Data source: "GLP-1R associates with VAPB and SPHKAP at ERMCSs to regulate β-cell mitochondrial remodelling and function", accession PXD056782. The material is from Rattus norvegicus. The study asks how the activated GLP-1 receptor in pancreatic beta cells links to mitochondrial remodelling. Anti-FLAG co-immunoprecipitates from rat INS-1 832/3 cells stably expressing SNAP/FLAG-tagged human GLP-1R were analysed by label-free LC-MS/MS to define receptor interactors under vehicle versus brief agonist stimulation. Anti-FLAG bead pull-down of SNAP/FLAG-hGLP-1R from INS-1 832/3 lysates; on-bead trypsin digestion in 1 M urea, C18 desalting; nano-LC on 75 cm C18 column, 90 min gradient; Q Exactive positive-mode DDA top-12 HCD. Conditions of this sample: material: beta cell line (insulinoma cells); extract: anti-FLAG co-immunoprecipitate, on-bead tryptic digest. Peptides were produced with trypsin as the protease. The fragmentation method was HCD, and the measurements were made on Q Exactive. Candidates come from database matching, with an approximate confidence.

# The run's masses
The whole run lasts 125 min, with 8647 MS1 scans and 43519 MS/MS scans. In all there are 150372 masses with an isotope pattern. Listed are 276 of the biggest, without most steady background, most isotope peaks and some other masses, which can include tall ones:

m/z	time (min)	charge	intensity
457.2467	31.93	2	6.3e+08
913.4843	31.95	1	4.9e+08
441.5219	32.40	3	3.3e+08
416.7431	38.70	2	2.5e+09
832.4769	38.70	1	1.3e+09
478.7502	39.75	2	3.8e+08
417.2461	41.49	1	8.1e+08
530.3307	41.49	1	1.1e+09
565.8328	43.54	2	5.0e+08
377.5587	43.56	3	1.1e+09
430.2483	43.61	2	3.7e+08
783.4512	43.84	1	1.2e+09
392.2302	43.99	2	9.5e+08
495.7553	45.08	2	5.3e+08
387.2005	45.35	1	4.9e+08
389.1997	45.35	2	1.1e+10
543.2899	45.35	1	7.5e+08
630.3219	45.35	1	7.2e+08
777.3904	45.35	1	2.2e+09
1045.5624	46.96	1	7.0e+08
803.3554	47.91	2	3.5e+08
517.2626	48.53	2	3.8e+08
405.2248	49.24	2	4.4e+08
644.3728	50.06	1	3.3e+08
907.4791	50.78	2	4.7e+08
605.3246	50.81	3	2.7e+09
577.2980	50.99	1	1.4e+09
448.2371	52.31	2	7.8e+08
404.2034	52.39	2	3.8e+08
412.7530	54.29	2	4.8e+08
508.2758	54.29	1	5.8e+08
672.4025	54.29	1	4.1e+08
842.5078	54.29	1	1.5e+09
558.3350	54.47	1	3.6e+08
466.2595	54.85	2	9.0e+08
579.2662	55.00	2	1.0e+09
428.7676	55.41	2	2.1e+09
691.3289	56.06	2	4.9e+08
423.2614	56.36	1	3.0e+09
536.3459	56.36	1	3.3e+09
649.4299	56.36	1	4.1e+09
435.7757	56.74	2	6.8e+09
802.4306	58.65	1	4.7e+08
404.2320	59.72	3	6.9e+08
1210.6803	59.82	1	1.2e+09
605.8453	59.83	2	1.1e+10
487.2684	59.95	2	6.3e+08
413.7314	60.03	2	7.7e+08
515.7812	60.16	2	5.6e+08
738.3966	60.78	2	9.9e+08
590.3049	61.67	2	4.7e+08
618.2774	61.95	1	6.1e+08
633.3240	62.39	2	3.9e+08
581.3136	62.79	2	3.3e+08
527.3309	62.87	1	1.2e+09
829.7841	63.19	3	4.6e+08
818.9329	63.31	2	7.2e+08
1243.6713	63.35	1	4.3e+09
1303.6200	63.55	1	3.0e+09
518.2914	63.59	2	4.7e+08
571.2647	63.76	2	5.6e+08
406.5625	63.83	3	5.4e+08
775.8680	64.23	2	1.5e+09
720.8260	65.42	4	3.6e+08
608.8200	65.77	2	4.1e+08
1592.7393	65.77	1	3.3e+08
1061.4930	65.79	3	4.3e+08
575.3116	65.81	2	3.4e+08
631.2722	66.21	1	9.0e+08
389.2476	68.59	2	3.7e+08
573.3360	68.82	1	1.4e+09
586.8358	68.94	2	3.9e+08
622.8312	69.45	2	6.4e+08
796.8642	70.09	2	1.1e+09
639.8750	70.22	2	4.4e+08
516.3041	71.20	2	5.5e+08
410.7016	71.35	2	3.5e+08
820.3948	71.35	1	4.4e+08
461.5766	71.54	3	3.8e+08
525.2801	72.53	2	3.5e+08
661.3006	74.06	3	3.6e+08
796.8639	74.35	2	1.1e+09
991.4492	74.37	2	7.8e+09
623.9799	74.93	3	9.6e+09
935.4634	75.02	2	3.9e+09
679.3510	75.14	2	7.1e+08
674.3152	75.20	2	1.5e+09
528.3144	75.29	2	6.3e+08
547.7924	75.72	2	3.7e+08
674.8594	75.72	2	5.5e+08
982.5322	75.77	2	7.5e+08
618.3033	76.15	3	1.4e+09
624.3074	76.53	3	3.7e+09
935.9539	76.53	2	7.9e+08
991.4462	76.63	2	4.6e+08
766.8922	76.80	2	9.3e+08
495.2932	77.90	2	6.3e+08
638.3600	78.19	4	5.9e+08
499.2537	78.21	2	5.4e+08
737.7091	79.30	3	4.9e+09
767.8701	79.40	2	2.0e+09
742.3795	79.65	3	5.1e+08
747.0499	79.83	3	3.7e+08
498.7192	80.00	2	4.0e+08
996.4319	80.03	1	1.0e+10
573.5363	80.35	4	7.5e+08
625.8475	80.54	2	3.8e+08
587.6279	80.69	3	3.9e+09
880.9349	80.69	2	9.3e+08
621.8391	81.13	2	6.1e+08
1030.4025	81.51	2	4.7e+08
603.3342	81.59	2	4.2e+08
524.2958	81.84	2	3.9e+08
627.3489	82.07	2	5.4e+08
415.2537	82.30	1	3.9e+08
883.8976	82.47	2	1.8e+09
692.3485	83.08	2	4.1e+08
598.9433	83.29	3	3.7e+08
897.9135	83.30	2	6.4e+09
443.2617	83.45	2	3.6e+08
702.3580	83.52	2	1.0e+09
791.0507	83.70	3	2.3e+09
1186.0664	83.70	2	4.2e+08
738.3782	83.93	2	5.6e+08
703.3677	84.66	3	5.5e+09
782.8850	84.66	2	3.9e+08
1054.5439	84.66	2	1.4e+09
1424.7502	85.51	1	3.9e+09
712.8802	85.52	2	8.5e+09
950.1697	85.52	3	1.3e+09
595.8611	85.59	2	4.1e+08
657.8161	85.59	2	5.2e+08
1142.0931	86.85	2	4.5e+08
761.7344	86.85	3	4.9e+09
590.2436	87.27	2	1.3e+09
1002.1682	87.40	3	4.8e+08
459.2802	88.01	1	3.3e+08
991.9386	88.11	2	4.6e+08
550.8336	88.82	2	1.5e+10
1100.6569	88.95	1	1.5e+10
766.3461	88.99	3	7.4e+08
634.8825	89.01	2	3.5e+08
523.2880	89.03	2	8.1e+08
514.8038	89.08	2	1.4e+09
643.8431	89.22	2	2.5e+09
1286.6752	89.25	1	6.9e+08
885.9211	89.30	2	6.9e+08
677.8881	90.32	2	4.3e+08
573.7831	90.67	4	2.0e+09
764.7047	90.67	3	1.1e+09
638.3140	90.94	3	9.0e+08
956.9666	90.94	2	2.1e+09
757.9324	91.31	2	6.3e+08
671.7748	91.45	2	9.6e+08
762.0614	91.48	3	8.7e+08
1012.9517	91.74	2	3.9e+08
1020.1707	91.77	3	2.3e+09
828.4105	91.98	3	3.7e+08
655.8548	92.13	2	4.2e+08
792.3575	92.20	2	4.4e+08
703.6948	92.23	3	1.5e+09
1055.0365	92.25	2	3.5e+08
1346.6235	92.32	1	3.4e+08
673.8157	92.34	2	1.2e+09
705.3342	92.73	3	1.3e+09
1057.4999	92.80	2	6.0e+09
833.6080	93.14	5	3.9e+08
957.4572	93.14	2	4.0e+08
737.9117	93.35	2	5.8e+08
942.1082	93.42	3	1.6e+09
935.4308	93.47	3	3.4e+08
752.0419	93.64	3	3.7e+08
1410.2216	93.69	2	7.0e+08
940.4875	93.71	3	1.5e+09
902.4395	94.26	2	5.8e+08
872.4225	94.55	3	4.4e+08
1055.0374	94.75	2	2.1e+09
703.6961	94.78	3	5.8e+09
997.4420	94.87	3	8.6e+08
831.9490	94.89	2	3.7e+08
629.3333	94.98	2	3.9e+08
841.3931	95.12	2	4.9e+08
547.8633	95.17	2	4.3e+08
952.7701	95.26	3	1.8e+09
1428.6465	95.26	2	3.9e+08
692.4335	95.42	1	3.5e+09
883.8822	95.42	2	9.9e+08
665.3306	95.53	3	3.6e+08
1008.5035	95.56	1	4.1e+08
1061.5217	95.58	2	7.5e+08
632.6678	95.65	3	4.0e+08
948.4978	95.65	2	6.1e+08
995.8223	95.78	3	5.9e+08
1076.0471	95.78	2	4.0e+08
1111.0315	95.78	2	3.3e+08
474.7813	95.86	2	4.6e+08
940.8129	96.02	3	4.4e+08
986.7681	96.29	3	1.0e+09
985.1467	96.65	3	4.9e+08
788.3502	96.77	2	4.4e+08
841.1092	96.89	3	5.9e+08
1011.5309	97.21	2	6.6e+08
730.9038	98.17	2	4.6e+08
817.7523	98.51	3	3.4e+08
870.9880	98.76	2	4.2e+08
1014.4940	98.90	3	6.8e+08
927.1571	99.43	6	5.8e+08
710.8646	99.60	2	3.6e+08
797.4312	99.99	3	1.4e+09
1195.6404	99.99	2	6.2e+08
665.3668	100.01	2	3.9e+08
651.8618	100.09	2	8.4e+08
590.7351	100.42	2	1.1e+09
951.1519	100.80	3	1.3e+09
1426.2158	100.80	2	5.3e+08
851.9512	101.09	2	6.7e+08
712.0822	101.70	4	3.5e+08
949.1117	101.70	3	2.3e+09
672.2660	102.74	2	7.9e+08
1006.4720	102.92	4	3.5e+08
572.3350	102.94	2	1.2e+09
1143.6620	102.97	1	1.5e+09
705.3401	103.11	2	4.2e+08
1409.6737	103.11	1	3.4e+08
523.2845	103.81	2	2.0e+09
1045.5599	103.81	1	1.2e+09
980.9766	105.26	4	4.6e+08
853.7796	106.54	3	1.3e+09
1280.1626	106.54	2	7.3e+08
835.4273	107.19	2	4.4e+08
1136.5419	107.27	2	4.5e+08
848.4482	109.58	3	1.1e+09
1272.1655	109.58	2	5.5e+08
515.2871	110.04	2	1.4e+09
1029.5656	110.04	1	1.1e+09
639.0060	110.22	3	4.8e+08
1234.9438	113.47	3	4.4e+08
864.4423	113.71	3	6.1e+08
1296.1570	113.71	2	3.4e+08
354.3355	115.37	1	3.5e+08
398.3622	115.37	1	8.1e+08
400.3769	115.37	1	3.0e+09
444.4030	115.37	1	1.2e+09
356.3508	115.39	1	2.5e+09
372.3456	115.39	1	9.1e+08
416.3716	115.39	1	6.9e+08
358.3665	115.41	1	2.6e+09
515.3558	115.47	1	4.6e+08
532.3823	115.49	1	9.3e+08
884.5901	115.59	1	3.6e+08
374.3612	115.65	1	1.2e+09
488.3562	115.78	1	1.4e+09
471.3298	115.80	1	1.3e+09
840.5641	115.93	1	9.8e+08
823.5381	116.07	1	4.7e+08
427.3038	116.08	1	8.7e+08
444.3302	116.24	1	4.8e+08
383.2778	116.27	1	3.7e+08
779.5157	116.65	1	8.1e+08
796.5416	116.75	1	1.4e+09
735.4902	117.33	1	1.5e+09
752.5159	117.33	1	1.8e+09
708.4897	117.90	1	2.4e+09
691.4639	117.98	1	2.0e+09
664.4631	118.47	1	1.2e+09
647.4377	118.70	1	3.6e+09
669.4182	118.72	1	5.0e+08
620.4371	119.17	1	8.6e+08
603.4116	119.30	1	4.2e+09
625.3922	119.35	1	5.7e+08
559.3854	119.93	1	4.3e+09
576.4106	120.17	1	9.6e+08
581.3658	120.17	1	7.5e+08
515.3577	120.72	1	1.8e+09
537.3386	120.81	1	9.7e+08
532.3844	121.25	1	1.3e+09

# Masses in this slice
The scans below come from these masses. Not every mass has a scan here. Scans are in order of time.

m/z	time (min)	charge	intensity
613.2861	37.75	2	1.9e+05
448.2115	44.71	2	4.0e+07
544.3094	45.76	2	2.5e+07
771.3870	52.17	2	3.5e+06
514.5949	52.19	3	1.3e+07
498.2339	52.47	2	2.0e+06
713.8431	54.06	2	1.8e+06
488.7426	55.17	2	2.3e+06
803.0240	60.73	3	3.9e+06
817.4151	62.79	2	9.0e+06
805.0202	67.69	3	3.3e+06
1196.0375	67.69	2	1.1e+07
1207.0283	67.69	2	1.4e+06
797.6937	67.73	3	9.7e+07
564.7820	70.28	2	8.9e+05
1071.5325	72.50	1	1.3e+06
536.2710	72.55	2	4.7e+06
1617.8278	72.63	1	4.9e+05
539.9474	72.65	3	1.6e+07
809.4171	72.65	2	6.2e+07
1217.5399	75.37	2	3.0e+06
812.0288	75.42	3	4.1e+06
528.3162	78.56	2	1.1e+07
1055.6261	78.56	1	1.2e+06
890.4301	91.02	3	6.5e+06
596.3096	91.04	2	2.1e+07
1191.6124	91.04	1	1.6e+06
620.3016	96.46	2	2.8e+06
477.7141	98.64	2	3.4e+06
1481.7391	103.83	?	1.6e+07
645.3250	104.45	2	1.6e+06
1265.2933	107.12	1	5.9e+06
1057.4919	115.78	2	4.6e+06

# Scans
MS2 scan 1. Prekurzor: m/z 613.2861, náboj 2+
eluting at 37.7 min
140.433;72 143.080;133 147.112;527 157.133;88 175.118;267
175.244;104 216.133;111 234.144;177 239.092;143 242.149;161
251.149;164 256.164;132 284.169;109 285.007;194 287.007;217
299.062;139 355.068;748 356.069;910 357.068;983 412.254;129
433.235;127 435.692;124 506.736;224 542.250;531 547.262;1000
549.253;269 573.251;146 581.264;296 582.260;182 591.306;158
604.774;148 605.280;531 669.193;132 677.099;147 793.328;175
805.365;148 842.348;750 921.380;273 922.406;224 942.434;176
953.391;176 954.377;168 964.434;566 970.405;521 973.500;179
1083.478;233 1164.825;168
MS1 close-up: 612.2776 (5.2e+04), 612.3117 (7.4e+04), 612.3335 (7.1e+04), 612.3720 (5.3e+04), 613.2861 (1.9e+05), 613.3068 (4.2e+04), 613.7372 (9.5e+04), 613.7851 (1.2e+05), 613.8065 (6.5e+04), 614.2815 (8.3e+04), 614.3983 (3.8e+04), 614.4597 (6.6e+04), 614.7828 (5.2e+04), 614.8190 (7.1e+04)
Candidate: AALQEEEQASK with a sodium ion in place of a proton (+21.982 Da) (unlocalised), strong
Fragment assignments: y_1 +K (147.112); y_2 +S (234.144); y_4 +QA (433.235); y_7 +E[+21.9819]EE (842.348); y_8 +Q (970.405); y_9 +L (1083.478); y_9^2+ (542.250); b_2 +AA (143.080); b_3 +L (256.164); b_7 (793.328); b_8 +Q (921.380); y_2-18 (216.133); y_8-17 (953.391); p-17^2+ (604.774)

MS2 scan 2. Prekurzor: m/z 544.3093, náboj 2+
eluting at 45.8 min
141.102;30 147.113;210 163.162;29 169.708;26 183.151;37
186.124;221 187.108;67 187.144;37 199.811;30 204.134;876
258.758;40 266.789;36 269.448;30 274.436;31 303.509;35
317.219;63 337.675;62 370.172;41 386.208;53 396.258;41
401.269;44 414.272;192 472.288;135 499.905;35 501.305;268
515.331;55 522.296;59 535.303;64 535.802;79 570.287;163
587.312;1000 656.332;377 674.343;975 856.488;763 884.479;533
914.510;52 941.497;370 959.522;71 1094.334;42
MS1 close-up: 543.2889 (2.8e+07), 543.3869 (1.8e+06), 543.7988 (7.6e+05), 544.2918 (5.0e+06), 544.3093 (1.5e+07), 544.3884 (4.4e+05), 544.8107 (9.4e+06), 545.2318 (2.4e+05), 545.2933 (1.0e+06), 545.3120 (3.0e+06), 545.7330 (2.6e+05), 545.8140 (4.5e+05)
Candidate: not identified

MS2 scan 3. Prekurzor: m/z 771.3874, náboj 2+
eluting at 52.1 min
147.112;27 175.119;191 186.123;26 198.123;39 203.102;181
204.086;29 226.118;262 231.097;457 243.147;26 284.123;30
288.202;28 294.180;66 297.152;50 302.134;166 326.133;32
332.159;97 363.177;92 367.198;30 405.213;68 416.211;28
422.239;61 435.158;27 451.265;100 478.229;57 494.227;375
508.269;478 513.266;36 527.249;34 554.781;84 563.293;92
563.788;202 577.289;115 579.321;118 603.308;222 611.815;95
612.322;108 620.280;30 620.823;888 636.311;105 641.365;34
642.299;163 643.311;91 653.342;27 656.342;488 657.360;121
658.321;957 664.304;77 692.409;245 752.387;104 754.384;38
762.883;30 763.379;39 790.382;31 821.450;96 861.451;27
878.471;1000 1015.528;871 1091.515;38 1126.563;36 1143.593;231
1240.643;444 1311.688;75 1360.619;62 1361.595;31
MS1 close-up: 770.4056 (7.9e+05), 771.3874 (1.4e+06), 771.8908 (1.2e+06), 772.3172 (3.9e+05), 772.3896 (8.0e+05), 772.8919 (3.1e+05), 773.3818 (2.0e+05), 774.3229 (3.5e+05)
Candidate: TEAPQHGELQYLR, very strong
Fragment assignments: y_1 +R (175.119); y_2 +L (288.202); y_3 +Y (451.265); y_4 +Q (579.321); y_5 +L (692.409); y_6 +E (821.450); y_7 +G (878.471); y_8 +H (1015.528); y_8^2+ (508.269); y_9 +Q (1143.593); y_10 +P (1240.643); y_10^2+ (620.823); y_11 +A (1311.688); y_11^2+ (656.342); b_2 +TE (231.097); b_3 +A (302.134); b_5 +PQ (527.249); b_6 +H (664.304); b_10 (1091.515); y_7-17 (861.451); y_9-17 (1126.563); y_9-18^2+ (563.293); y_9-17^2+ (563.788); y_10-18^2+ (611.815); b_3-18 (284.123); a_2 (203.102); a_6 (636.311); int. PQ-28 (198.123); int. PQ (226.118); int. APQ (297.152); int. PQH (363.177); int. LQY (405.213); y_10-18^2+ M+1 (612.322)

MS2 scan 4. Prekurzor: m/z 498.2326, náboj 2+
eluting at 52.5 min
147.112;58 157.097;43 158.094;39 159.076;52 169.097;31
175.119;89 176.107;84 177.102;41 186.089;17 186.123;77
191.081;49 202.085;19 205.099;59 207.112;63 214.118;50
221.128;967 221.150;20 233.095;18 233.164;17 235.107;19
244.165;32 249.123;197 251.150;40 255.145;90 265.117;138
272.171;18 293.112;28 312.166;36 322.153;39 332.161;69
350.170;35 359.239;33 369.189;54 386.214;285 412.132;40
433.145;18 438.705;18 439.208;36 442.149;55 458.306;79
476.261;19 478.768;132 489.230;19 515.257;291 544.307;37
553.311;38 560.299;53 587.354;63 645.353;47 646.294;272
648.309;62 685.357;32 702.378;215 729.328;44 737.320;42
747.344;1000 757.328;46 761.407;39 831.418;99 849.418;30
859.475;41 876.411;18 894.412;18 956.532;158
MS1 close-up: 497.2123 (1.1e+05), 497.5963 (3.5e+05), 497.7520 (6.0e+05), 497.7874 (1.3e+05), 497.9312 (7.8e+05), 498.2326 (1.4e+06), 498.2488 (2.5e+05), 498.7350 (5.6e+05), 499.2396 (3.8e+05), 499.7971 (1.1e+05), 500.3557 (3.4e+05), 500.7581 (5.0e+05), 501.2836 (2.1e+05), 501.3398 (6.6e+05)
Candidate: TFTMEGGPR, very strong
Fragment assignments: y_1 +R (175.119); y_2 +P (272.171); y_4 +GG (386.214); y_5 +E (515.257); y_6 +M (646.294); y_7 +T (747.344); y_8 +F (894.412); b_2 +TF (249.123); b_3 +T (350.170); y_1-17 (158.094); y_2-17 (255.145); y_3-17 (312.166); y_4-17 (369.189); y_7-18 (729.328); y_8-18^2+ (438.705); b_3-18 (332.161); a_2 (221.128); p-18^2+ (489.230); int. TM-28 (205.099); int. TM (233.095)

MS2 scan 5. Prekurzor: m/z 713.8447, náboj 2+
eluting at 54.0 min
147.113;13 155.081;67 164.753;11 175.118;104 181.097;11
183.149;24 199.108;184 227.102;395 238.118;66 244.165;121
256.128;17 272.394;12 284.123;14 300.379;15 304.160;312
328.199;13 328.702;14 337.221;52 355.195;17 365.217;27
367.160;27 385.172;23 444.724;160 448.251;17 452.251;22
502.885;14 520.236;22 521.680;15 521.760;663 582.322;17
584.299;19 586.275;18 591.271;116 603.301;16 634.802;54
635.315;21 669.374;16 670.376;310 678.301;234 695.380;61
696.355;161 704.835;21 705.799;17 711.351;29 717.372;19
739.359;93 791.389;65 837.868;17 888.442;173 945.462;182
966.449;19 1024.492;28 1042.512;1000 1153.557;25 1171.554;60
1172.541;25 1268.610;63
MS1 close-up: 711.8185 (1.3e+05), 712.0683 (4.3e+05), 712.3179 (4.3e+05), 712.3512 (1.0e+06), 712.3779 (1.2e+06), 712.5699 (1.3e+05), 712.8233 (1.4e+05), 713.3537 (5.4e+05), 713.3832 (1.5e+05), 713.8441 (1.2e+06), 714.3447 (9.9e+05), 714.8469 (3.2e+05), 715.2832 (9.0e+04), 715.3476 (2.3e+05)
Candidate: GTPEPGPLSATDER, very strong
Fragment assignments: y_1 +R (175.118); y_2 +E (304.160); y_4 +TD (520.236); y_5 +A (591.271); y_6 +S (678.301); y_7 +L (791.389); y_8 +P (888.442); y_8^2+ (444.724); y_9 +G (945.462); y_10 +P (1042.512); y_10^2+ (521.760); y_11 +E (1171.554); y_11^2+ (586.275); y_12 +P (1268.610); y_12^2+ (634.802); b_3 +GTP (256.128); b_4 +E (385.172); y_10-18 (1024.492); y_11-18 (1153.557); b_3-18 (238.118); b_4-18 (367.160); p-18^2+ (704.835); int. PG (155.081); int. TP-18 (181.097); int. TP (199.108); int. PE (227.102); int. EPG (284.123); int. GPLS (355.195); int. PGPL (365.217); int. PGPLS (452.251)

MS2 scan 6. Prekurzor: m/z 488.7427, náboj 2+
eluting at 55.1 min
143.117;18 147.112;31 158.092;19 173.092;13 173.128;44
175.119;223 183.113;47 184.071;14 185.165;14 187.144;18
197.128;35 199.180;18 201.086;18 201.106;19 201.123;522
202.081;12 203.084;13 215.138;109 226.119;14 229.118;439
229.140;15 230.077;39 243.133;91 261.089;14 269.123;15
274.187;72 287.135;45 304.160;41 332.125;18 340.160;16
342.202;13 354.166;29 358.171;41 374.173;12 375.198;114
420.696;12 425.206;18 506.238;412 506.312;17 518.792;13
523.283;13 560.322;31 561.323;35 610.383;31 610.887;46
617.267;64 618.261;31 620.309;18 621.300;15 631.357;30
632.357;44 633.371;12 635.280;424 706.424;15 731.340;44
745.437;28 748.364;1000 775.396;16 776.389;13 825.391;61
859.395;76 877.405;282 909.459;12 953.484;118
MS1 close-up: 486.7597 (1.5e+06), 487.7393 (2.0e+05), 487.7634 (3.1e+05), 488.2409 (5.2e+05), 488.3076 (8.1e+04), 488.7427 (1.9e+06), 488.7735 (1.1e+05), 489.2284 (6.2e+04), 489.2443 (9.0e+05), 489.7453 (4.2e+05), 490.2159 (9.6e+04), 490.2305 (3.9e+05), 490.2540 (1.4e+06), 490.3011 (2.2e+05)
Candidate: VELEMAER, very strong
Fragment assignments: y_1 +R (175.119); y_2 +E (304.160); y_3 +A (375.198); y_4 +M (506.238); y_5 +E (635.280); y_6 +L (748.364); y_7 +E (877.405); b_2 +VE (229.118); b_3 +L (342.202); y_1-17 (158.092); y_2-17 (287.135); y_3-17 (358.171); y_5-18 (617.267); y_6-17 (731.340); y_7-18 (859.395); a_2 (201.123); int. AE-28 (173.092); int. AE (201.086); int. MA (203.084); int. EL-28 (215.138); int. EL (243.133); int. EM (261.089); int. EMA (332.125); int. LEM (374.173)

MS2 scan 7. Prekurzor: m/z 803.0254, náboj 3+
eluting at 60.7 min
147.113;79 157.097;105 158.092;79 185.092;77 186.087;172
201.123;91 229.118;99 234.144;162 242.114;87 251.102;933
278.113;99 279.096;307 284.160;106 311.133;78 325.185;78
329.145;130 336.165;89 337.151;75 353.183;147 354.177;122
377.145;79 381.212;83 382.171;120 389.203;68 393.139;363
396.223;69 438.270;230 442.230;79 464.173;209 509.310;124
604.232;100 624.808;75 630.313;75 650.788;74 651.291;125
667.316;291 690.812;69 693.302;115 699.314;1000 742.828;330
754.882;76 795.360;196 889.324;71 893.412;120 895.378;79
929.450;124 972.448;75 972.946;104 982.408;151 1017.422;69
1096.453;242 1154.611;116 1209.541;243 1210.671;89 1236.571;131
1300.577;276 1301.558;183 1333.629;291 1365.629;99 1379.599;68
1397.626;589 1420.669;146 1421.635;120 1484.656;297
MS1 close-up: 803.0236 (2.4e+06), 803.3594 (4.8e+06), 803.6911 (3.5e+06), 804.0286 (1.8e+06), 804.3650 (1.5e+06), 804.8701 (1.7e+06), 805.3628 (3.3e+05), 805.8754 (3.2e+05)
Candidate: DYNASASTISPPSSM[+15.9949]EEDKFSK, very strong
Fragment assignments: y_1 +K (147.113); y_2 +S (234.144); y_3 +F (381.212); y_4 +K (509.310); y_11 (1300.577); y_11^2+ (650.788); y_12 +P (1397.626); y_12^2+ (699.314); y_13 +S (1484.656); y_13^2+ (742.828); y_16^2+ +STI (893.412); y_18^2+ +SA (972.448); b_2 +DY (279.096); b_3 +N (393.139); b_4 +A (464.173); y_11-64 (1236.571); y_12-64 (1333.629); y_12-18 (1379.599); y_12-64^2+ (667.316); b_6-18 (604.232); a_2 (251.102); int. SP-28 (157.097); int. NA-28 (158.092); int. SP (185.092); int. NA (186.087); int. IS (201.123); int. YN (278.113); int. STIS (389.203); y_18^2+ M+1 (972.946)

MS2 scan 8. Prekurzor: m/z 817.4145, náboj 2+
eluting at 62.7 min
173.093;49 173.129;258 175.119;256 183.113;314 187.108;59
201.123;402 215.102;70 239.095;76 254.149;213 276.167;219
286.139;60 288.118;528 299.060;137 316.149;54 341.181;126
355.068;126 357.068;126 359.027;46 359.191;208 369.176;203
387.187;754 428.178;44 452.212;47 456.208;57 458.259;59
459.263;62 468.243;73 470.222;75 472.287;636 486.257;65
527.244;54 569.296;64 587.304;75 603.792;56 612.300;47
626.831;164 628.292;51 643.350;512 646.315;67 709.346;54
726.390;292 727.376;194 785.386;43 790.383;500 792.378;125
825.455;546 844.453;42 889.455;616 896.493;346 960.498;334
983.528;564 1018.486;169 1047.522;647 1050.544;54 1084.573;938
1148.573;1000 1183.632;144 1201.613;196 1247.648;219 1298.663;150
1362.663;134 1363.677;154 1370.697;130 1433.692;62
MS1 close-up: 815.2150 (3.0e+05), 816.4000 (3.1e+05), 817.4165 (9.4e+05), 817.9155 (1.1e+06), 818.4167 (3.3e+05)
Candidate: VTADVTSAVM[+15.9949]GNPVTR, very strong
Fragment assignments: y_1 +R (175.119); y_2 +T (276.167); y_4 +PV (472.287); y_6 +GN (643.350); y_7 +M[+15.9949] (790.383); y_8 +V (889.455); y_9 +A (960.498); y_10 +S (1047.522); y_11 +T (1148.573); y_12 +V (1247.648); y_13 +D (1362.663); y_14 +A (1433.692); b_2 +VT (201.123); b_4 +AD (387.187); b_5 +V (486.257); b_6 +T (587.304); y_7-64 (726.390); y_8-64 (825.455); y_9-64 (896.493); y_10-64 (983.528); y_11-64 (1084.573); y_13-64 (1298.663); b_2-18 (183.113); b_3-18 (254.149); b_4-18 (369.176); b_5-18 (468.243); b_6-18 (569.296); a_2 (173.129); a_4 (359.191); a_5 (458.259); int. TA (173.093); int. DV-28 (187.108); int. DV (215.102); int. ADV (286.139); int. TAD (288.118); int. DVT (316.149); y_13 M+1 (1363.677)

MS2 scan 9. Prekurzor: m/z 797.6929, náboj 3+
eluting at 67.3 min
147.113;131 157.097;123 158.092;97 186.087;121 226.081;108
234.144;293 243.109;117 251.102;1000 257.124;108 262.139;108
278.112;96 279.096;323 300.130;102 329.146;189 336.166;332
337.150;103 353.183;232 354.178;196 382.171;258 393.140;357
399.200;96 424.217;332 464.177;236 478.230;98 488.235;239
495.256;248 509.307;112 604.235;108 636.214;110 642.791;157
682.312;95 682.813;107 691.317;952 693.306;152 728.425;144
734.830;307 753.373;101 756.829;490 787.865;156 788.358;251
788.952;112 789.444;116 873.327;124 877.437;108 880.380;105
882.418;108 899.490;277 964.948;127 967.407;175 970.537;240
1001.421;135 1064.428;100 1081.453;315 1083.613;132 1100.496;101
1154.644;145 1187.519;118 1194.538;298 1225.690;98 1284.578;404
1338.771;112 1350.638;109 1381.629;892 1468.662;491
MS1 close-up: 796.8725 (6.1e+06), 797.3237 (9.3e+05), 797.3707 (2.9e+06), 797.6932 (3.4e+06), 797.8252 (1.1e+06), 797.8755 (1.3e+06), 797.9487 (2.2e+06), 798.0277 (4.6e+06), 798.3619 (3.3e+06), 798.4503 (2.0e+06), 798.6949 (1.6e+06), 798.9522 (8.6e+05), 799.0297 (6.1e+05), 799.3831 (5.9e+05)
Relative to scan 7, the neutral mass is about 16.00 Da lighter. Shared peaks include scan 7's b_2, b_3, b_4, y_1, y_2 and y_4. Shifted by that mass, divided by the ion's charge: scan 7's y_11 to 1284.578, y_11^2+ to 642.791, y_12 to 1381.629, y_12^2+ to 691.317, y_13 to 1468.662.
Candidate: DYNASASTISPPSSMEEDKFSK, very strong
Fragment assignments: y_1 +K (147.113); y_2 +S (234.144); y_4 +KF (509.307); y_6 +ED (753.373); y_7 +E (882.418); y_9 +SM (1100.496); y_10 +S (1187.519); y_11 +P (1284.578); y_11^2+ (642.791); y_12 +P (1381.629); y_12^2+ (691.317); y_13 +S (1468.662); y_13^2+ (734.830); b_2 +DY (279.096); b_3 +N (393.140); b_4 +A (464.177); y_12-18^2+ (682.312); b_6-18 (604.235); a_2 (251.102); int. NA-28 (158.092); int. NA (186.087); int. YN (278.112); int. DKFS (478.230); y_12-18^2+ M+1 (682.813)

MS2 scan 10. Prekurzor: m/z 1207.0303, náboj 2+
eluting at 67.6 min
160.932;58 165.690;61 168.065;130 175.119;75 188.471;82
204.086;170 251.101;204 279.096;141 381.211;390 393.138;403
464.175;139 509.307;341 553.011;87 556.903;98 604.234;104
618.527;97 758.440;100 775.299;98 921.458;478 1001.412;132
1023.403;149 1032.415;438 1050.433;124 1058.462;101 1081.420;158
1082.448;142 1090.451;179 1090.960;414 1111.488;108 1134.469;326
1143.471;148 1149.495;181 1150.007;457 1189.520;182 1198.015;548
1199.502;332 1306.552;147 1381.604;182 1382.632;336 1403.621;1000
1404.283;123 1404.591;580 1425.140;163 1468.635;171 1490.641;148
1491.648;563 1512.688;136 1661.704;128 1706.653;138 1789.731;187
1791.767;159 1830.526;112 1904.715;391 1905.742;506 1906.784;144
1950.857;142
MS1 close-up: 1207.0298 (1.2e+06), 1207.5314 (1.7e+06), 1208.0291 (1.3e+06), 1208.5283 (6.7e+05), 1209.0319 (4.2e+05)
Against scan 9, this peptide measures about 21.99 Da heavier. Recurring here: scan 9's b_2, b_3, b_4 and y_4. Moved by the same mass: scan 9's y_11 to 1306.552, y_12 to 1403.621, y_13 to 1490.641.
Candidate: DYNASASTISPPSSMEEDKFSK plus a sodium ion in place of a proton (+21.982 Da), site not determined, strong
Fragment assignments: y_3 +FSK (381.211); y_4 +K (509.307); y_11 (1306.552); y_12 +P (1403.621); y_13 +S (1490.641); y_21^2+ (1149.495); b_2 +DY (279.096); b_3 +N (393.138); b_4 +A (464.175); b_17 (1789.731); b_18 +D (1904.715); b_20^2+ +KF (1090.451); b_6-18 (604.234); b_15-18 (1491.648); a_2 (251.101); p-18^2+ (1198.015); b_20^2+ M+1 (1090.960); y_21^2+ M+1 (1150.007)

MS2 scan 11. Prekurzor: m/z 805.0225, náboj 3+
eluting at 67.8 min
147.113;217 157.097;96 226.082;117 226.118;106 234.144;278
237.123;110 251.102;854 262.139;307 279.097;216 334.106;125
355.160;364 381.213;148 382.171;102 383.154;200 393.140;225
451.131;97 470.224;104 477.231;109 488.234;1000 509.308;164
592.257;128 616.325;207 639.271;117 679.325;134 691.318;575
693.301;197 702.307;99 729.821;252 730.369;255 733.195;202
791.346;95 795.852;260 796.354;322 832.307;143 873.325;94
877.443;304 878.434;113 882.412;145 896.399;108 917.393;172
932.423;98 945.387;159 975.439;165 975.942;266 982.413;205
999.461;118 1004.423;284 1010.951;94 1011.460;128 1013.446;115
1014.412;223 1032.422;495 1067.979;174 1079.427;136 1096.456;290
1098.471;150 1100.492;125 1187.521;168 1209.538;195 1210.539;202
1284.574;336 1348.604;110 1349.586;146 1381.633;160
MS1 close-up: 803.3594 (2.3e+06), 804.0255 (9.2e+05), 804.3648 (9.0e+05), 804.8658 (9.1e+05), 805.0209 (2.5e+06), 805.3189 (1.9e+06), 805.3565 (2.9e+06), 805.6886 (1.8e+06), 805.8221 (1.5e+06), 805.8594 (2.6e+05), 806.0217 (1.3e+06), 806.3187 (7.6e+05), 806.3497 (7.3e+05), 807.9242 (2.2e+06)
The same neutral mass and time as scan 10, whose b_2, b_3, y_3 and y_4 recur. So this is probably the same peptide, though this scan can't settle it alone.
Candidate: unassigned

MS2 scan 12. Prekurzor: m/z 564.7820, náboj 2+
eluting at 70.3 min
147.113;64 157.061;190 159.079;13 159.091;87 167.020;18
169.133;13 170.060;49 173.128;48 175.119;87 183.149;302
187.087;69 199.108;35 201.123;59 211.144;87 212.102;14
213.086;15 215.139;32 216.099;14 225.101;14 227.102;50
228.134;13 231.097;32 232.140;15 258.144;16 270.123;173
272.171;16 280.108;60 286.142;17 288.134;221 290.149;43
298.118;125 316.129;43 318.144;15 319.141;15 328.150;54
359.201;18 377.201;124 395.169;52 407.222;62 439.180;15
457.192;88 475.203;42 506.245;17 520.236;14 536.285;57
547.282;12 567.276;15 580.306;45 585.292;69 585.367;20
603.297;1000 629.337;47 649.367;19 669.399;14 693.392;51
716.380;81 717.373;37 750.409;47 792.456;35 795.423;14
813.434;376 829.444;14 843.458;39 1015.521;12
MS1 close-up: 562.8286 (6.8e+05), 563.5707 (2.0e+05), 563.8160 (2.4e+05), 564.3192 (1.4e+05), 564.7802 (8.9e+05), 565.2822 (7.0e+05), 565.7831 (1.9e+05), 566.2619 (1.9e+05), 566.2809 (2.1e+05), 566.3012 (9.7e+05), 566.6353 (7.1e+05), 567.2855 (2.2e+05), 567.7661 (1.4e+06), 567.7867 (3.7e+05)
Candidate: EWPIPETEK, very strong
Fragment assignments: y_1 +K (147.113); y_3 +TE (377.201); y_4 +E (506.245); y_5 +P (603.297); y_6 +I (716.380); y_7 +P (813.434); y_7^2+ (407.222); b_2 +EW (316.129); y_2-18 (258.144); y_5-18 (585.292); y_7-18 (795.423); b_2-18 (298.118); b_3-18 (395.169); a_2 (288.134); int. PI-28 (183.149); int. PE-28 (199.108); int. PI (211.144); int. ET-18 (213.086); int. PE (227.102); int. ET (231.097); int. PET (328.150); int. PETE (457.192); imm. W (159.091)

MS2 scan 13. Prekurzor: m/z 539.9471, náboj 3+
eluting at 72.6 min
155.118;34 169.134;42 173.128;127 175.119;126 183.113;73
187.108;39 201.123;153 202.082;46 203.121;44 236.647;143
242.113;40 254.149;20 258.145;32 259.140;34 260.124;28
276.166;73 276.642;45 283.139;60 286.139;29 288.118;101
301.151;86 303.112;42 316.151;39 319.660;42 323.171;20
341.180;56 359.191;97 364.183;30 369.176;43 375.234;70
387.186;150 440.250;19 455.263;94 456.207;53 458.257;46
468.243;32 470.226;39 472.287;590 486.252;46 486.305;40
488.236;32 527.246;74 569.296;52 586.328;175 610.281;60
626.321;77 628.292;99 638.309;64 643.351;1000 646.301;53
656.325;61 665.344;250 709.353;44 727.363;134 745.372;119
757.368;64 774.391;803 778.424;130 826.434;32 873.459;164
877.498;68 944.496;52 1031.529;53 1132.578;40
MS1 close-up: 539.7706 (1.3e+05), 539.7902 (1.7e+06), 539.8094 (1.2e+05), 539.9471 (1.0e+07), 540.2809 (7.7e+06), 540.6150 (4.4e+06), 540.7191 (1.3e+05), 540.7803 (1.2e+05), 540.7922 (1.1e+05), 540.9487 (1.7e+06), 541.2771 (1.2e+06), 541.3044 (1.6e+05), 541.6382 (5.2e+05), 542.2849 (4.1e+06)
Relative to scan 8, the neutral mass is about 15.99 Da lighter. Recurring here: scan 8's b_2, b_4, b_5, y_1, y_2, y_4 and y_6. Shifted by that mass: that scan's y_7 to 774.391, y_8 to 873.459, y_9 to 944.496, y_10 to 1031.529, y_11 to 1132.578.
Candidate: VTADVTSAVMGNPVTR, very strong
Fragment assignments: y_1 +R (175.119); y_2 +T (276.166); y_3 +V (375.234); y_4 +P (472.287); y_4^2+ (236.647); y_5 +N (586.328); y_6 +G (643.351); y_7 +M (774.391); y_8 +V (873.459); y_9 +A (944.496); y_10 +S (1031.529); y_11 +T (1132.578); y_14^2+ +ADV (709.353); b_2 +VT (201.123); b_4 +AD (387.186); b_5 +V (486.252); b_8 +TSA (745.372); y_2-17 (259.140); y_4-17 (455.263); y_6-17 (626.321); y_7-17 (757.368); b_2-18 (183.113); b_3-18 (254.149); b_4-18 (369.176); b_5-18 (468.243); b_6-18 (569.296); b_7-18 (656.325); b_8-18 (727.363); b_9-18 (826.434); a_2 (173.128); a_4 (359.191); a_5 (458.257); int. TSA-18 (242.113); int. SAV (258.145); int. TSA (260.124); int. ADV (286.139); int. TAD (288.118); int. MGN (303.112); int. DVT (316.151)

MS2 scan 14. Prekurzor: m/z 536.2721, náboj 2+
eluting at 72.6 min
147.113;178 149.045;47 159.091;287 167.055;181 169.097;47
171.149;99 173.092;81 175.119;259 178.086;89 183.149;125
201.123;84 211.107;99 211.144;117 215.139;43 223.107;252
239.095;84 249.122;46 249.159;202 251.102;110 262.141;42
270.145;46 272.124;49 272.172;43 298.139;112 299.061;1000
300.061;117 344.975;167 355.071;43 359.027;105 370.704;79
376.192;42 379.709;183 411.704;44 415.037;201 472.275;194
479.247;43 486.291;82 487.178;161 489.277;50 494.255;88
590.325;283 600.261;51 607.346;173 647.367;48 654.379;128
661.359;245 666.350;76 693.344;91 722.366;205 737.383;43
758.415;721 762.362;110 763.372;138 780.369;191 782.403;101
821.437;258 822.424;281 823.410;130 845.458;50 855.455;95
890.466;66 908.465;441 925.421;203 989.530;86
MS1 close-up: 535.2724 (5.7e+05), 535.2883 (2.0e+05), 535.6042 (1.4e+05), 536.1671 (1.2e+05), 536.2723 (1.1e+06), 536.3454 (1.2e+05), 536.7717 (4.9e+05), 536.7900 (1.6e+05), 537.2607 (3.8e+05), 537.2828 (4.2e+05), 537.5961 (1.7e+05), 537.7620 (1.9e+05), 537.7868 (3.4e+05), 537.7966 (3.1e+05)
Candidate: YSVDIPLDK, carrying a sodium ion in place of a proton (+21.982 Da) at an undetermined site, strong
Fragment assignments: y_1 +K (147.113); y_2 +D (262.141); y_4 +PL (472.275); y_6 +D[+21.9819]I (722.366); y_7 +V (821.437); y_8 +S (908.465); b_2 +YS (251.102); b_4 +VD[+21.9819] (487.178); b_5 +I (600.261); b_8 +PLD (925.421); y_8-18 (890.466); a_2 (223.107)

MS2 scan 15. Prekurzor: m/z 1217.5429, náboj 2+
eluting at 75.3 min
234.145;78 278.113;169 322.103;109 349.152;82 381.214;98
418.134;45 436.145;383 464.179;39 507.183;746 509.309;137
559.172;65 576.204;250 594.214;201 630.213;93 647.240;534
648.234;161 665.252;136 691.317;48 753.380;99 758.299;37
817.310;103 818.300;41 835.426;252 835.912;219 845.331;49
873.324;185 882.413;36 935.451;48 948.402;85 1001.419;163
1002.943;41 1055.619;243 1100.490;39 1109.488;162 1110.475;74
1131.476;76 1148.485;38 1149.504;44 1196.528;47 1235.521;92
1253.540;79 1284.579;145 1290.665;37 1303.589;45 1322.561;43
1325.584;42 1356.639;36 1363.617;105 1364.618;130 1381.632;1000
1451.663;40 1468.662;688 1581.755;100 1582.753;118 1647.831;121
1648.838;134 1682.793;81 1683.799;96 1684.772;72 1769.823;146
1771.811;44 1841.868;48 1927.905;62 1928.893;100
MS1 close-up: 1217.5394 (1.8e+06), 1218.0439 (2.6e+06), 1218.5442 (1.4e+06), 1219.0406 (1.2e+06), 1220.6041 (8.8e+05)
Relative to scan 9, this peptide measures about 43.01 Da heavier. The peaks in common include scan 9's y_4, y_6, y_7, y_9, y_11, y_12, y_12^2+ and y_13. Moved by the same mass: scan 9's b_2 to 322.103, b_3 to 436.145, b_4 to 507.183.
Candidate: [+43.0058]-DYNASASTISPPSSMEEDKFSK, strong
Fragment assignments: y_2 +SK (234.145); y_3 +F (381.214); y_4 +K (509.309); y_6 +ED (753.380); y_7 +E (882.413); y_9 +SM (1100.490); y_11 +PS (1284.579); y_12 +P (1381.632); y_12^2+ (691.317); y_13 +S (1468.662); y_14 +I (1581.755); y_15 +T (1682.793); y_16 +S (1769.823); y_18 +SA (1927.905); b_2 +[+43.0058]-DY (322.103); b_3 +N (436.145); b_4 +A (507.183); b_5 +S (594.214); b_6 +A (665.252); y_12-18 (1363.617); y_12-17 (1364.618); b_3-18 (418.134); b_5-18 (576.204); b_6-18 (647.240); b_9-18 (948.402); int. YN (278.113); int. YNA (349.152); y_14 M+1 (1582.753); y_15 M+1 (1683.799); y_18 M+1 (1928.893)

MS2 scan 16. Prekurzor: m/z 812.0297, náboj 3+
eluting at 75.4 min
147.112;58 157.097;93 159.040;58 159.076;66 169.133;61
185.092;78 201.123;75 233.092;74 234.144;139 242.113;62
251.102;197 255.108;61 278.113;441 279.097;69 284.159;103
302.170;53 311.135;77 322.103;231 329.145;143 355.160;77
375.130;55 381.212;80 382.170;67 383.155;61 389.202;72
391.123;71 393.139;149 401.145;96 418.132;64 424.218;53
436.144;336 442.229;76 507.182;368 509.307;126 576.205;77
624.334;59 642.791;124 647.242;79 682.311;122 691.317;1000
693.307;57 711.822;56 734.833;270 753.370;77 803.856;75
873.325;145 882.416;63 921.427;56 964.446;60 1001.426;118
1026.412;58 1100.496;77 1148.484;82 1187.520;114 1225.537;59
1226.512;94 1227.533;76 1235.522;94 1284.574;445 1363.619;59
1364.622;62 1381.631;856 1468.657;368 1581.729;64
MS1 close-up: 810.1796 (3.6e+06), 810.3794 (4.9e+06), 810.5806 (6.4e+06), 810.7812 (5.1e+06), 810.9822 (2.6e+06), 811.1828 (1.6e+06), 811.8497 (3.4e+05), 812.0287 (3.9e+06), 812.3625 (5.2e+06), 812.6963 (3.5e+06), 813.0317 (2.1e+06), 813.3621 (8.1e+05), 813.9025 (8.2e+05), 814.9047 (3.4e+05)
Same neutral mass as scan 15, at another charge and at about the same time. Recurring here: scan 15's y_6, y_7, y_9, y_11, y_12, y_12^2+, y_13 and y_14.
Candidate: [+43.0058]-DYNASASTISPPSSMEEDKFSK, strong
Fragment assignments: y_1 +K (147.112); y_2 +S (234.144); y_3 +F (381.212); y_4 +K (509.307); y_5 +D (624.334); y_6 +E (753.370); y_7 +E (882.416); y_9 +SM (1100.496); y_10 +S (1187.520); y_11 +P (1284.574); y_11^2+ (642.791); y_12 +P (1381.631); y_12^2+ (691.317); y_13 +S (1468.657); y_13^2+ (734.833); y_14 +I (1581.729); y_18^2+ (964.446); b_1 +[+43.0058]-D (159.040); b_2 +Y (322.103); b_3 +N (436.144); b_4 +A (507.182); y_12-18 (1363.619); y_12-18^2+ (682.311); b_3-18 (418.132); b_5-18 (576.205); b_6-18 (647.242); int. SP-28 (157.097); int. AS (159.076); int. SP (185.092); int. IS (201.123); int. YN (278.113); int. STI-18 (284.159); int. STI (302.170); int. STIS (389.202); y_12-18 M+1 (1364.622)

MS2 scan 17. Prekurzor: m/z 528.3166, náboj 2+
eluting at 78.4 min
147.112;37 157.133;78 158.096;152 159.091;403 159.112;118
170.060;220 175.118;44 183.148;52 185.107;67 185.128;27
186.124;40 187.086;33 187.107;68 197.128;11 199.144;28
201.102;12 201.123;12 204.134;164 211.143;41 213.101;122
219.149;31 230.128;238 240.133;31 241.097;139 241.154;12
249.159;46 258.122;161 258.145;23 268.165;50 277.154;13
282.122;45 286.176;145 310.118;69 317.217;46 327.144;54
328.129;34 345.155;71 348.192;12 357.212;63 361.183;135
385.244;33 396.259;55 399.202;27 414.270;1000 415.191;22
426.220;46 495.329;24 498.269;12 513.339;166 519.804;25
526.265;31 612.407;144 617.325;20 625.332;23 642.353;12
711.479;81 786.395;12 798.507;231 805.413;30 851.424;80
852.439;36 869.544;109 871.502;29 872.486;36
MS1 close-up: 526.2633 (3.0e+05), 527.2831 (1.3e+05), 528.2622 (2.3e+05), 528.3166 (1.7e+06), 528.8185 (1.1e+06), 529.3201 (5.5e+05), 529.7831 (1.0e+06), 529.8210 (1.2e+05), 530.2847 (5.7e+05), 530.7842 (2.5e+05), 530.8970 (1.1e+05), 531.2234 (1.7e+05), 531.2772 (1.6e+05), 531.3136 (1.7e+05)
Candidate: WASVVVPLGK, very strong
Fragment assignments: y_1 +K (147.112); y_2 +G (204.134); y_3 +L (317.217); y_4 +P (414.270); y_5 +V (513.339); y_6 +V (612.407); y_7 +V (711.479); y_8 +S (798.507); y_9 +A (869.544); b_2 +WA (258.122); b_3 +S (345.155); y_2-18 (186.124); y_2-17 (187.107); y_4-18 (396.259); b_3-18 (327.144); a_2 (230.128); p-17^2+ (519.804); int. PL-28 (183.148); int. VP (197.128); int. VV (199.144); int. PL (211.143); int. ASV-18 (240.133); int. ASV (258.145); int. PLG (268.165); int. SVV (286.176); int. ASVV (357.212); int. SVVV (385.244); imm. W (159.091)

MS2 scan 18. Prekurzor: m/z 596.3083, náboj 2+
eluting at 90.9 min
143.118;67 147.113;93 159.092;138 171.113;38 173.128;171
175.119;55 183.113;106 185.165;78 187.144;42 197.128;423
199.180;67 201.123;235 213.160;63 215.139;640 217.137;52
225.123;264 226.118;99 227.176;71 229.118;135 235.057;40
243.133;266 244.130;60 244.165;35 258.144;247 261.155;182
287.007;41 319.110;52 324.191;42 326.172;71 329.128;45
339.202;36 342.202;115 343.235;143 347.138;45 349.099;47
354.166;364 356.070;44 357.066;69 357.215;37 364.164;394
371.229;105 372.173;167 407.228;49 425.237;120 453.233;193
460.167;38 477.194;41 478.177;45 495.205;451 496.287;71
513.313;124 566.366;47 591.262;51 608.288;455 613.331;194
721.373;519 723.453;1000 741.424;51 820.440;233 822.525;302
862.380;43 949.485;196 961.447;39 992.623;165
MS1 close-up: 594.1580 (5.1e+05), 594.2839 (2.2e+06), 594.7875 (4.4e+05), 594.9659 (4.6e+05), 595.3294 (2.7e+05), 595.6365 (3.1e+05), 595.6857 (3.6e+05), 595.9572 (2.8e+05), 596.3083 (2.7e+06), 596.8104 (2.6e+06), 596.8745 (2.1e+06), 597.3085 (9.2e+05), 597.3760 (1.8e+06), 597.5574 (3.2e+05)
Candidate: ELEVLLMCNK, very strong
Fragment assignments: y_1 +K (147.113); y_2 +N (261.155); y_3 +C (364.164); y_4 +M (495.205); y_5 +L (608.288); y_6 +L (721.373); y_7 +V (820.440); y_8 +E (949.485); b_2 +EL (243.133); b_3 +E (372.173); y_2-17 (244.130); y_3-17 (347.138); y_4-18 (477.194); y_4-17 (478.177); y_5-17 (591.262); b_2-18 (225.123); b_3-18 (354.166); b_4-18 (453.233); a_2 (215.139); int. VL-28 (185.165); int. LL-28 (199.180); int. VL (213.160); int. LL (227.176); int. EV (229.118); int. MC (235.057); int. LEV-18 (324.191); int. LEV (342.202); int. MCN (349.099)
Likely interfering peptide: SLGIVPLPLQR [z=2] - y_1 (175.119); b_2 (201.123); b_3 (258.144); b_4 (371.229); y_4 (513.313); y_6 (723.453); y_9 (992.623)

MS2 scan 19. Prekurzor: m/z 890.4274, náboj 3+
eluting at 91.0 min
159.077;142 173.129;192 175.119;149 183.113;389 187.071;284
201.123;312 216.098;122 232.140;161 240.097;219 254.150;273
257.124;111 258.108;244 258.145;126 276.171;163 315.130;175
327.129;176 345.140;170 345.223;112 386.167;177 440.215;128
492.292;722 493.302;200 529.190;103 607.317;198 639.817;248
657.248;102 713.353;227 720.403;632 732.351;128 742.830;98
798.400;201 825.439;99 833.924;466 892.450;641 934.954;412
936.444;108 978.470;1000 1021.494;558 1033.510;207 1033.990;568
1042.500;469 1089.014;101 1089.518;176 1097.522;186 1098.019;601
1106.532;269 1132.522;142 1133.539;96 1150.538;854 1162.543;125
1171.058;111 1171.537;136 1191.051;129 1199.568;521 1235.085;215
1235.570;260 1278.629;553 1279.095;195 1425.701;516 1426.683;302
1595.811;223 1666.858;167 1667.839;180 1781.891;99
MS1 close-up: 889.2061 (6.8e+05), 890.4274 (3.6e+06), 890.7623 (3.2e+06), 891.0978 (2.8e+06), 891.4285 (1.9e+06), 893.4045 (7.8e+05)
Candidate: LSAGEQQSSDAGLFKEEGDLDFLGR, very strong
Fragment assignments: y_1 +R (175.119); y_2 +G (232.140); y_3 +L (345.223); y_4 +F (492.292); y_5 +D (607.317); y_6 +L (720.403); y_8 +GD (892.450); y_9 +E (1021.494); y_10 +E (1150.538); y_11 +K (1278.629); y_11^2+ (639.817); y_12 +F (1425.701); y_12^2+ (713.353); y_14 +GL (1595.811); y_14^2+ (798.400); y_15 +A (1666.858); y_15^2+ (833.924); y_17^2+ +SD (934.954); y_18^2+ +S (978.470); y_19^2+ +Q (1042.500); y_20^2+ +Q (1106.532); y_21^2+ +E (1171.058); y_22^2+ +G (1199.568); y_23^2+ +A (1235.085); b_2 +LS (201.123); y_10-18 (1132.522); y_19-17^2+ (1033.990); y_20-18^2+ (1097.522); y_20-17^2+ (1098.019); y_21-17^2+ (1162.543); y_22-17^2+ (1191.051); b_2-18 (183.113); b_3-18 (254.150); b_5-18 (440.215); a_2 (173.129); int. SA (159.077); int. GE (187.071); int. QS (216.098); int. EQ-18 (240.097); int. QQ (257.124); int. EQ (258.108); int. KE (258.145); int. FK (276.171); int. GEQ (315.130); int. SAGE (345.140); int. EQQ (386.167)

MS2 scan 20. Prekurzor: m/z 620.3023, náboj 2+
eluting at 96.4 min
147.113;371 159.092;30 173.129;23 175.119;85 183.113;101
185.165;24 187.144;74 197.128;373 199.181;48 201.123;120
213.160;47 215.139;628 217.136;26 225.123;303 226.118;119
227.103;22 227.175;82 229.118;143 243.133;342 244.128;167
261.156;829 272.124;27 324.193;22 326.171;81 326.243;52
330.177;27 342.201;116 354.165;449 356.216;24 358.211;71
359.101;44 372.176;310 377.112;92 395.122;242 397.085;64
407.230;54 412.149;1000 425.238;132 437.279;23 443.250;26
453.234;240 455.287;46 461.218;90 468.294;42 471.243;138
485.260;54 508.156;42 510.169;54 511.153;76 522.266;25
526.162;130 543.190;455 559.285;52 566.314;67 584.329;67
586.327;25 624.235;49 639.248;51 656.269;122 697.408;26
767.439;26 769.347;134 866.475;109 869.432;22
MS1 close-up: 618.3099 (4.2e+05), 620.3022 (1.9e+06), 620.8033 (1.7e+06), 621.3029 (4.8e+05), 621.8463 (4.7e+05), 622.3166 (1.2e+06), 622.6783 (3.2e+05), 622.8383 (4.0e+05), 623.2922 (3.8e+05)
Compared with scan 18, the neutral mass is about 47.99 Da heavier. Recurring here: scan 18's b_2, b_3, y_1 and y_2. Moved by the same mass: that scan's y_3 to 412.149, y_4 to 543.190, y_5 to 656.269.
Candidate: ELEVLLMC[+47.9847]NK, strong
Fragment assignments: y_1 +K (147.113); y_2 +N (261.156); y_3 +C[+47.9847] (412.149); y_4 +M (543.190); y_5 +L (656.269); b_2 +EL (243.133); b_3 +E (372.176); b_4 +V (471.243); b_5 +L (584.329); b_6 +L (697.408); y_2-17 (244.128); y_3-17 (395.122); y_4-17 (526.162); y_5-17 (639.248); b_2-18 (225.123); b_3-18 (354.165); b_4-18 (453.234); b_5-18 (566.314); a_2 (215.139); a_4 (443.250); int. VL-28 (185.165); int. LL-28 (199.181); int. EV-28 (201.123); int. VL (213.160); int. LL (227.175); int. EV (229.118); int. LEV-18 (324.193); int. VLL (326.243); int. LEV (342.201); int. MC[+47.9847]N (397.085); int. LEVL (455.287); int. LMC[+47.9847]N (510.169)

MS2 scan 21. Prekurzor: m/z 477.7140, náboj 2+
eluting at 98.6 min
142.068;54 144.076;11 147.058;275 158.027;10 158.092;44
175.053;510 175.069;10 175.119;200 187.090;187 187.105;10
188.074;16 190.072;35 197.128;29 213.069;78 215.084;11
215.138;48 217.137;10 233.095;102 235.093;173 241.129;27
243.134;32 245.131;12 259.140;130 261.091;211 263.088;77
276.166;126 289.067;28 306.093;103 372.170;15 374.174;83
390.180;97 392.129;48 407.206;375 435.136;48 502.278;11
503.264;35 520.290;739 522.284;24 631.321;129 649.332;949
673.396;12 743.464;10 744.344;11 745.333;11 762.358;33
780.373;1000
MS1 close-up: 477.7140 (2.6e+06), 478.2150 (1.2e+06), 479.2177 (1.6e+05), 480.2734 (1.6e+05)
Candidate: [+43.0058]-MMEIMTR, strong
Fragment assignments: y_1 +R (175.119); y_2 +T (276.166); y_3 +M (407.206); y_4 +I (520.290); y_5 +E (649.332); y_6 +M (780.373); b_1 +[+43.0058]-M (175.053); b_2 +M (306.093); b_3 +E (435.136); y_1-17 (158.092); y_2-17 (259.140); y_3-17 (390.180); y_4-18 (502.278); y_4-17 (503.264); y_5-18 (631.321); y_6-18 (762.358); a_1 (147.058); int. MT-18 (215.084); int. EI-28 (215.138); int. IM-28 (217.137); int. MT (233.095); int. EI (243.134); int. IM (245.131); int. ME (261.091); int. MEI (374.174)

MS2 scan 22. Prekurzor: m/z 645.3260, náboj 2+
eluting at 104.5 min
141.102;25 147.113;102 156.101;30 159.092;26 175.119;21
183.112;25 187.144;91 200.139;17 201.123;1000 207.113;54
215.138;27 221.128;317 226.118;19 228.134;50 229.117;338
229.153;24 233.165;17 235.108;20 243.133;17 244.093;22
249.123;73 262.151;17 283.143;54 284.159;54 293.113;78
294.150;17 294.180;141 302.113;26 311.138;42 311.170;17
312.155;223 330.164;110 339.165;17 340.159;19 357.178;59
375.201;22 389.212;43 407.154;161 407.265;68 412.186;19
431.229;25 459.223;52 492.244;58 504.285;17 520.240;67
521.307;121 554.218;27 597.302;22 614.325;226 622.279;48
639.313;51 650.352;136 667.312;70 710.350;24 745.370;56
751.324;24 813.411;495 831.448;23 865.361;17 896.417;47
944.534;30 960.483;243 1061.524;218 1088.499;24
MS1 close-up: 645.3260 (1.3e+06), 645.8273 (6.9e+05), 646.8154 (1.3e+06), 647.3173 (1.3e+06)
Candidate: DLTFYENLFK, very strong
Fragment assignments: y_1 +K (147.113); y_2 +F (294.180); y_3 +L (407.265); y_4 +N (521.307); y_5 +E (650.352); y_6 +Y (813.411); y_7 +F (960.483); y_8 +T (1061.524); b_2 +DL (229.117); b_3 +T (330.164); y_4-17 (504.285); b_3-18 (312.155); b_4-18 (459.223); b_5-18 (622.279); b_6-18 (751.324); b_7-18 (865.361); a_2 (201.123); int. LT-28 (187.144); int. NL-28 (200.139); int. LT (215.138); int. TF-28 (221.128); int. NL (228.134); int. EN (244.093); int. TF (249.123); int. FY-28 (283.143); int. YE (293.113); int. FY (311.138); int. ENL-18 (339.165); int. ENL (357.178); int. NLF (375.201); int. YEN (407.154); int. TFY (412.186); int. YENL (520.240)

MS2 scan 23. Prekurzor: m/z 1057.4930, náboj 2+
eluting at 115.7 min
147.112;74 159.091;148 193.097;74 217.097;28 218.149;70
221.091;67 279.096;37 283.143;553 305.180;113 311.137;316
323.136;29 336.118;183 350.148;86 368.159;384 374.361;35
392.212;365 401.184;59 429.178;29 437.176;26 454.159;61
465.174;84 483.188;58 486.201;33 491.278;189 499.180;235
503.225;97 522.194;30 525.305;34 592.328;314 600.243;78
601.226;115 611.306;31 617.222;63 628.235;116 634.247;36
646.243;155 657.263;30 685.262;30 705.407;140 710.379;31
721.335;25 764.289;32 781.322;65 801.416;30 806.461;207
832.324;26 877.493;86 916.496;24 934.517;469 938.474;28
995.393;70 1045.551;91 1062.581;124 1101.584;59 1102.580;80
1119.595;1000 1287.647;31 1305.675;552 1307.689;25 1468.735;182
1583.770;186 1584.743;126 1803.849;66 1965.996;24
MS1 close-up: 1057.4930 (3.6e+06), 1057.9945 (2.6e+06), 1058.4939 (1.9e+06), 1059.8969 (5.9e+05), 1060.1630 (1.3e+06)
Candidate: unassigned

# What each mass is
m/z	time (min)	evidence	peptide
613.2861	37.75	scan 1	AALQEEEQASK, carrying a sodium ion in place of a proton (+21.982 Da) at an undetermined site
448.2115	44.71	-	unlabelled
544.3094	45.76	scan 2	unlabelled
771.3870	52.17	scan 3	TEAPQHGELQYLR
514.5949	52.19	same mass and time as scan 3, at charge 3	TEAPQHGELQYLR
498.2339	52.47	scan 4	TFTMEGGPR
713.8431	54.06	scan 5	GTPEPGPLSATDER
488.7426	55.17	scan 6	VELEMAER
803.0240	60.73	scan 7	DYNASASTISPPSSM[+15.9949]EEDKFSK
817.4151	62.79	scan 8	VTADVTSAVM[+15.9949]GNPVTR
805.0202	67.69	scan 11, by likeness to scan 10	DYNASASTISPPSSMEEDKFSK with a sodium ion in place of a proton (+21.982 Da) (unlocalised)
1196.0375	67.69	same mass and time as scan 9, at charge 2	DYNASASTISPPSSMEEDKFSK
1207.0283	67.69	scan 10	DYNASASTISPPSSMEEDKFSK and a sodium ion in place of a proton (+21.982 Da), position not fixed by the fragments
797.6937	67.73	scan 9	DYNASASTISPPSSMEEDKFSK
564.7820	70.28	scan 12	EWPIPETEK
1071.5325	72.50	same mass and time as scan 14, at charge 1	YSVDIPLDK with a sodium ion in place of a proton (+21.982 Da); the site is not settled
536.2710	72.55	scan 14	YSVDIPLDK, carrying a sodium ion in place of a proton (+21.982 Da) at an undetermined site
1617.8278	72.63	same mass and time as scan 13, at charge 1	VTADVTSAVMGNPVTR
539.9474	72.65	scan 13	VTADVTSAVMGNPVTR
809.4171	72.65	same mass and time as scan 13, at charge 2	VTADVTSAVMGNPVTR
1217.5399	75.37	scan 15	[+43.0058]-DYNASASTISPPSSMEEDKFSK
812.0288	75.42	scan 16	[+43.0058]-DYNASASTISPPSSMEEDKFSK
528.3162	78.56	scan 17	WASVVVPLGK
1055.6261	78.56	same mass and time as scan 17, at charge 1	WASVVVPLGK
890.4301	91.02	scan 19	LSAGEQQSSDAGLFKEEGDLDFLGR
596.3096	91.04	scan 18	ELEVLLMCNK
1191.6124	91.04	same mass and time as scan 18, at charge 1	ELEVLLMCNK
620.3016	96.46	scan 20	ELEVLLMC[+47.9847]NK
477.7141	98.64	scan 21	[+43.0058]-MMEIMTR
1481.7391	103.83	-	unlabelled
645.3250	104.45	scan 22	DLTFYENLFK
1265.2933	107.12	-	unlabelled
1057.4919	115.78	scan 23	unlabelled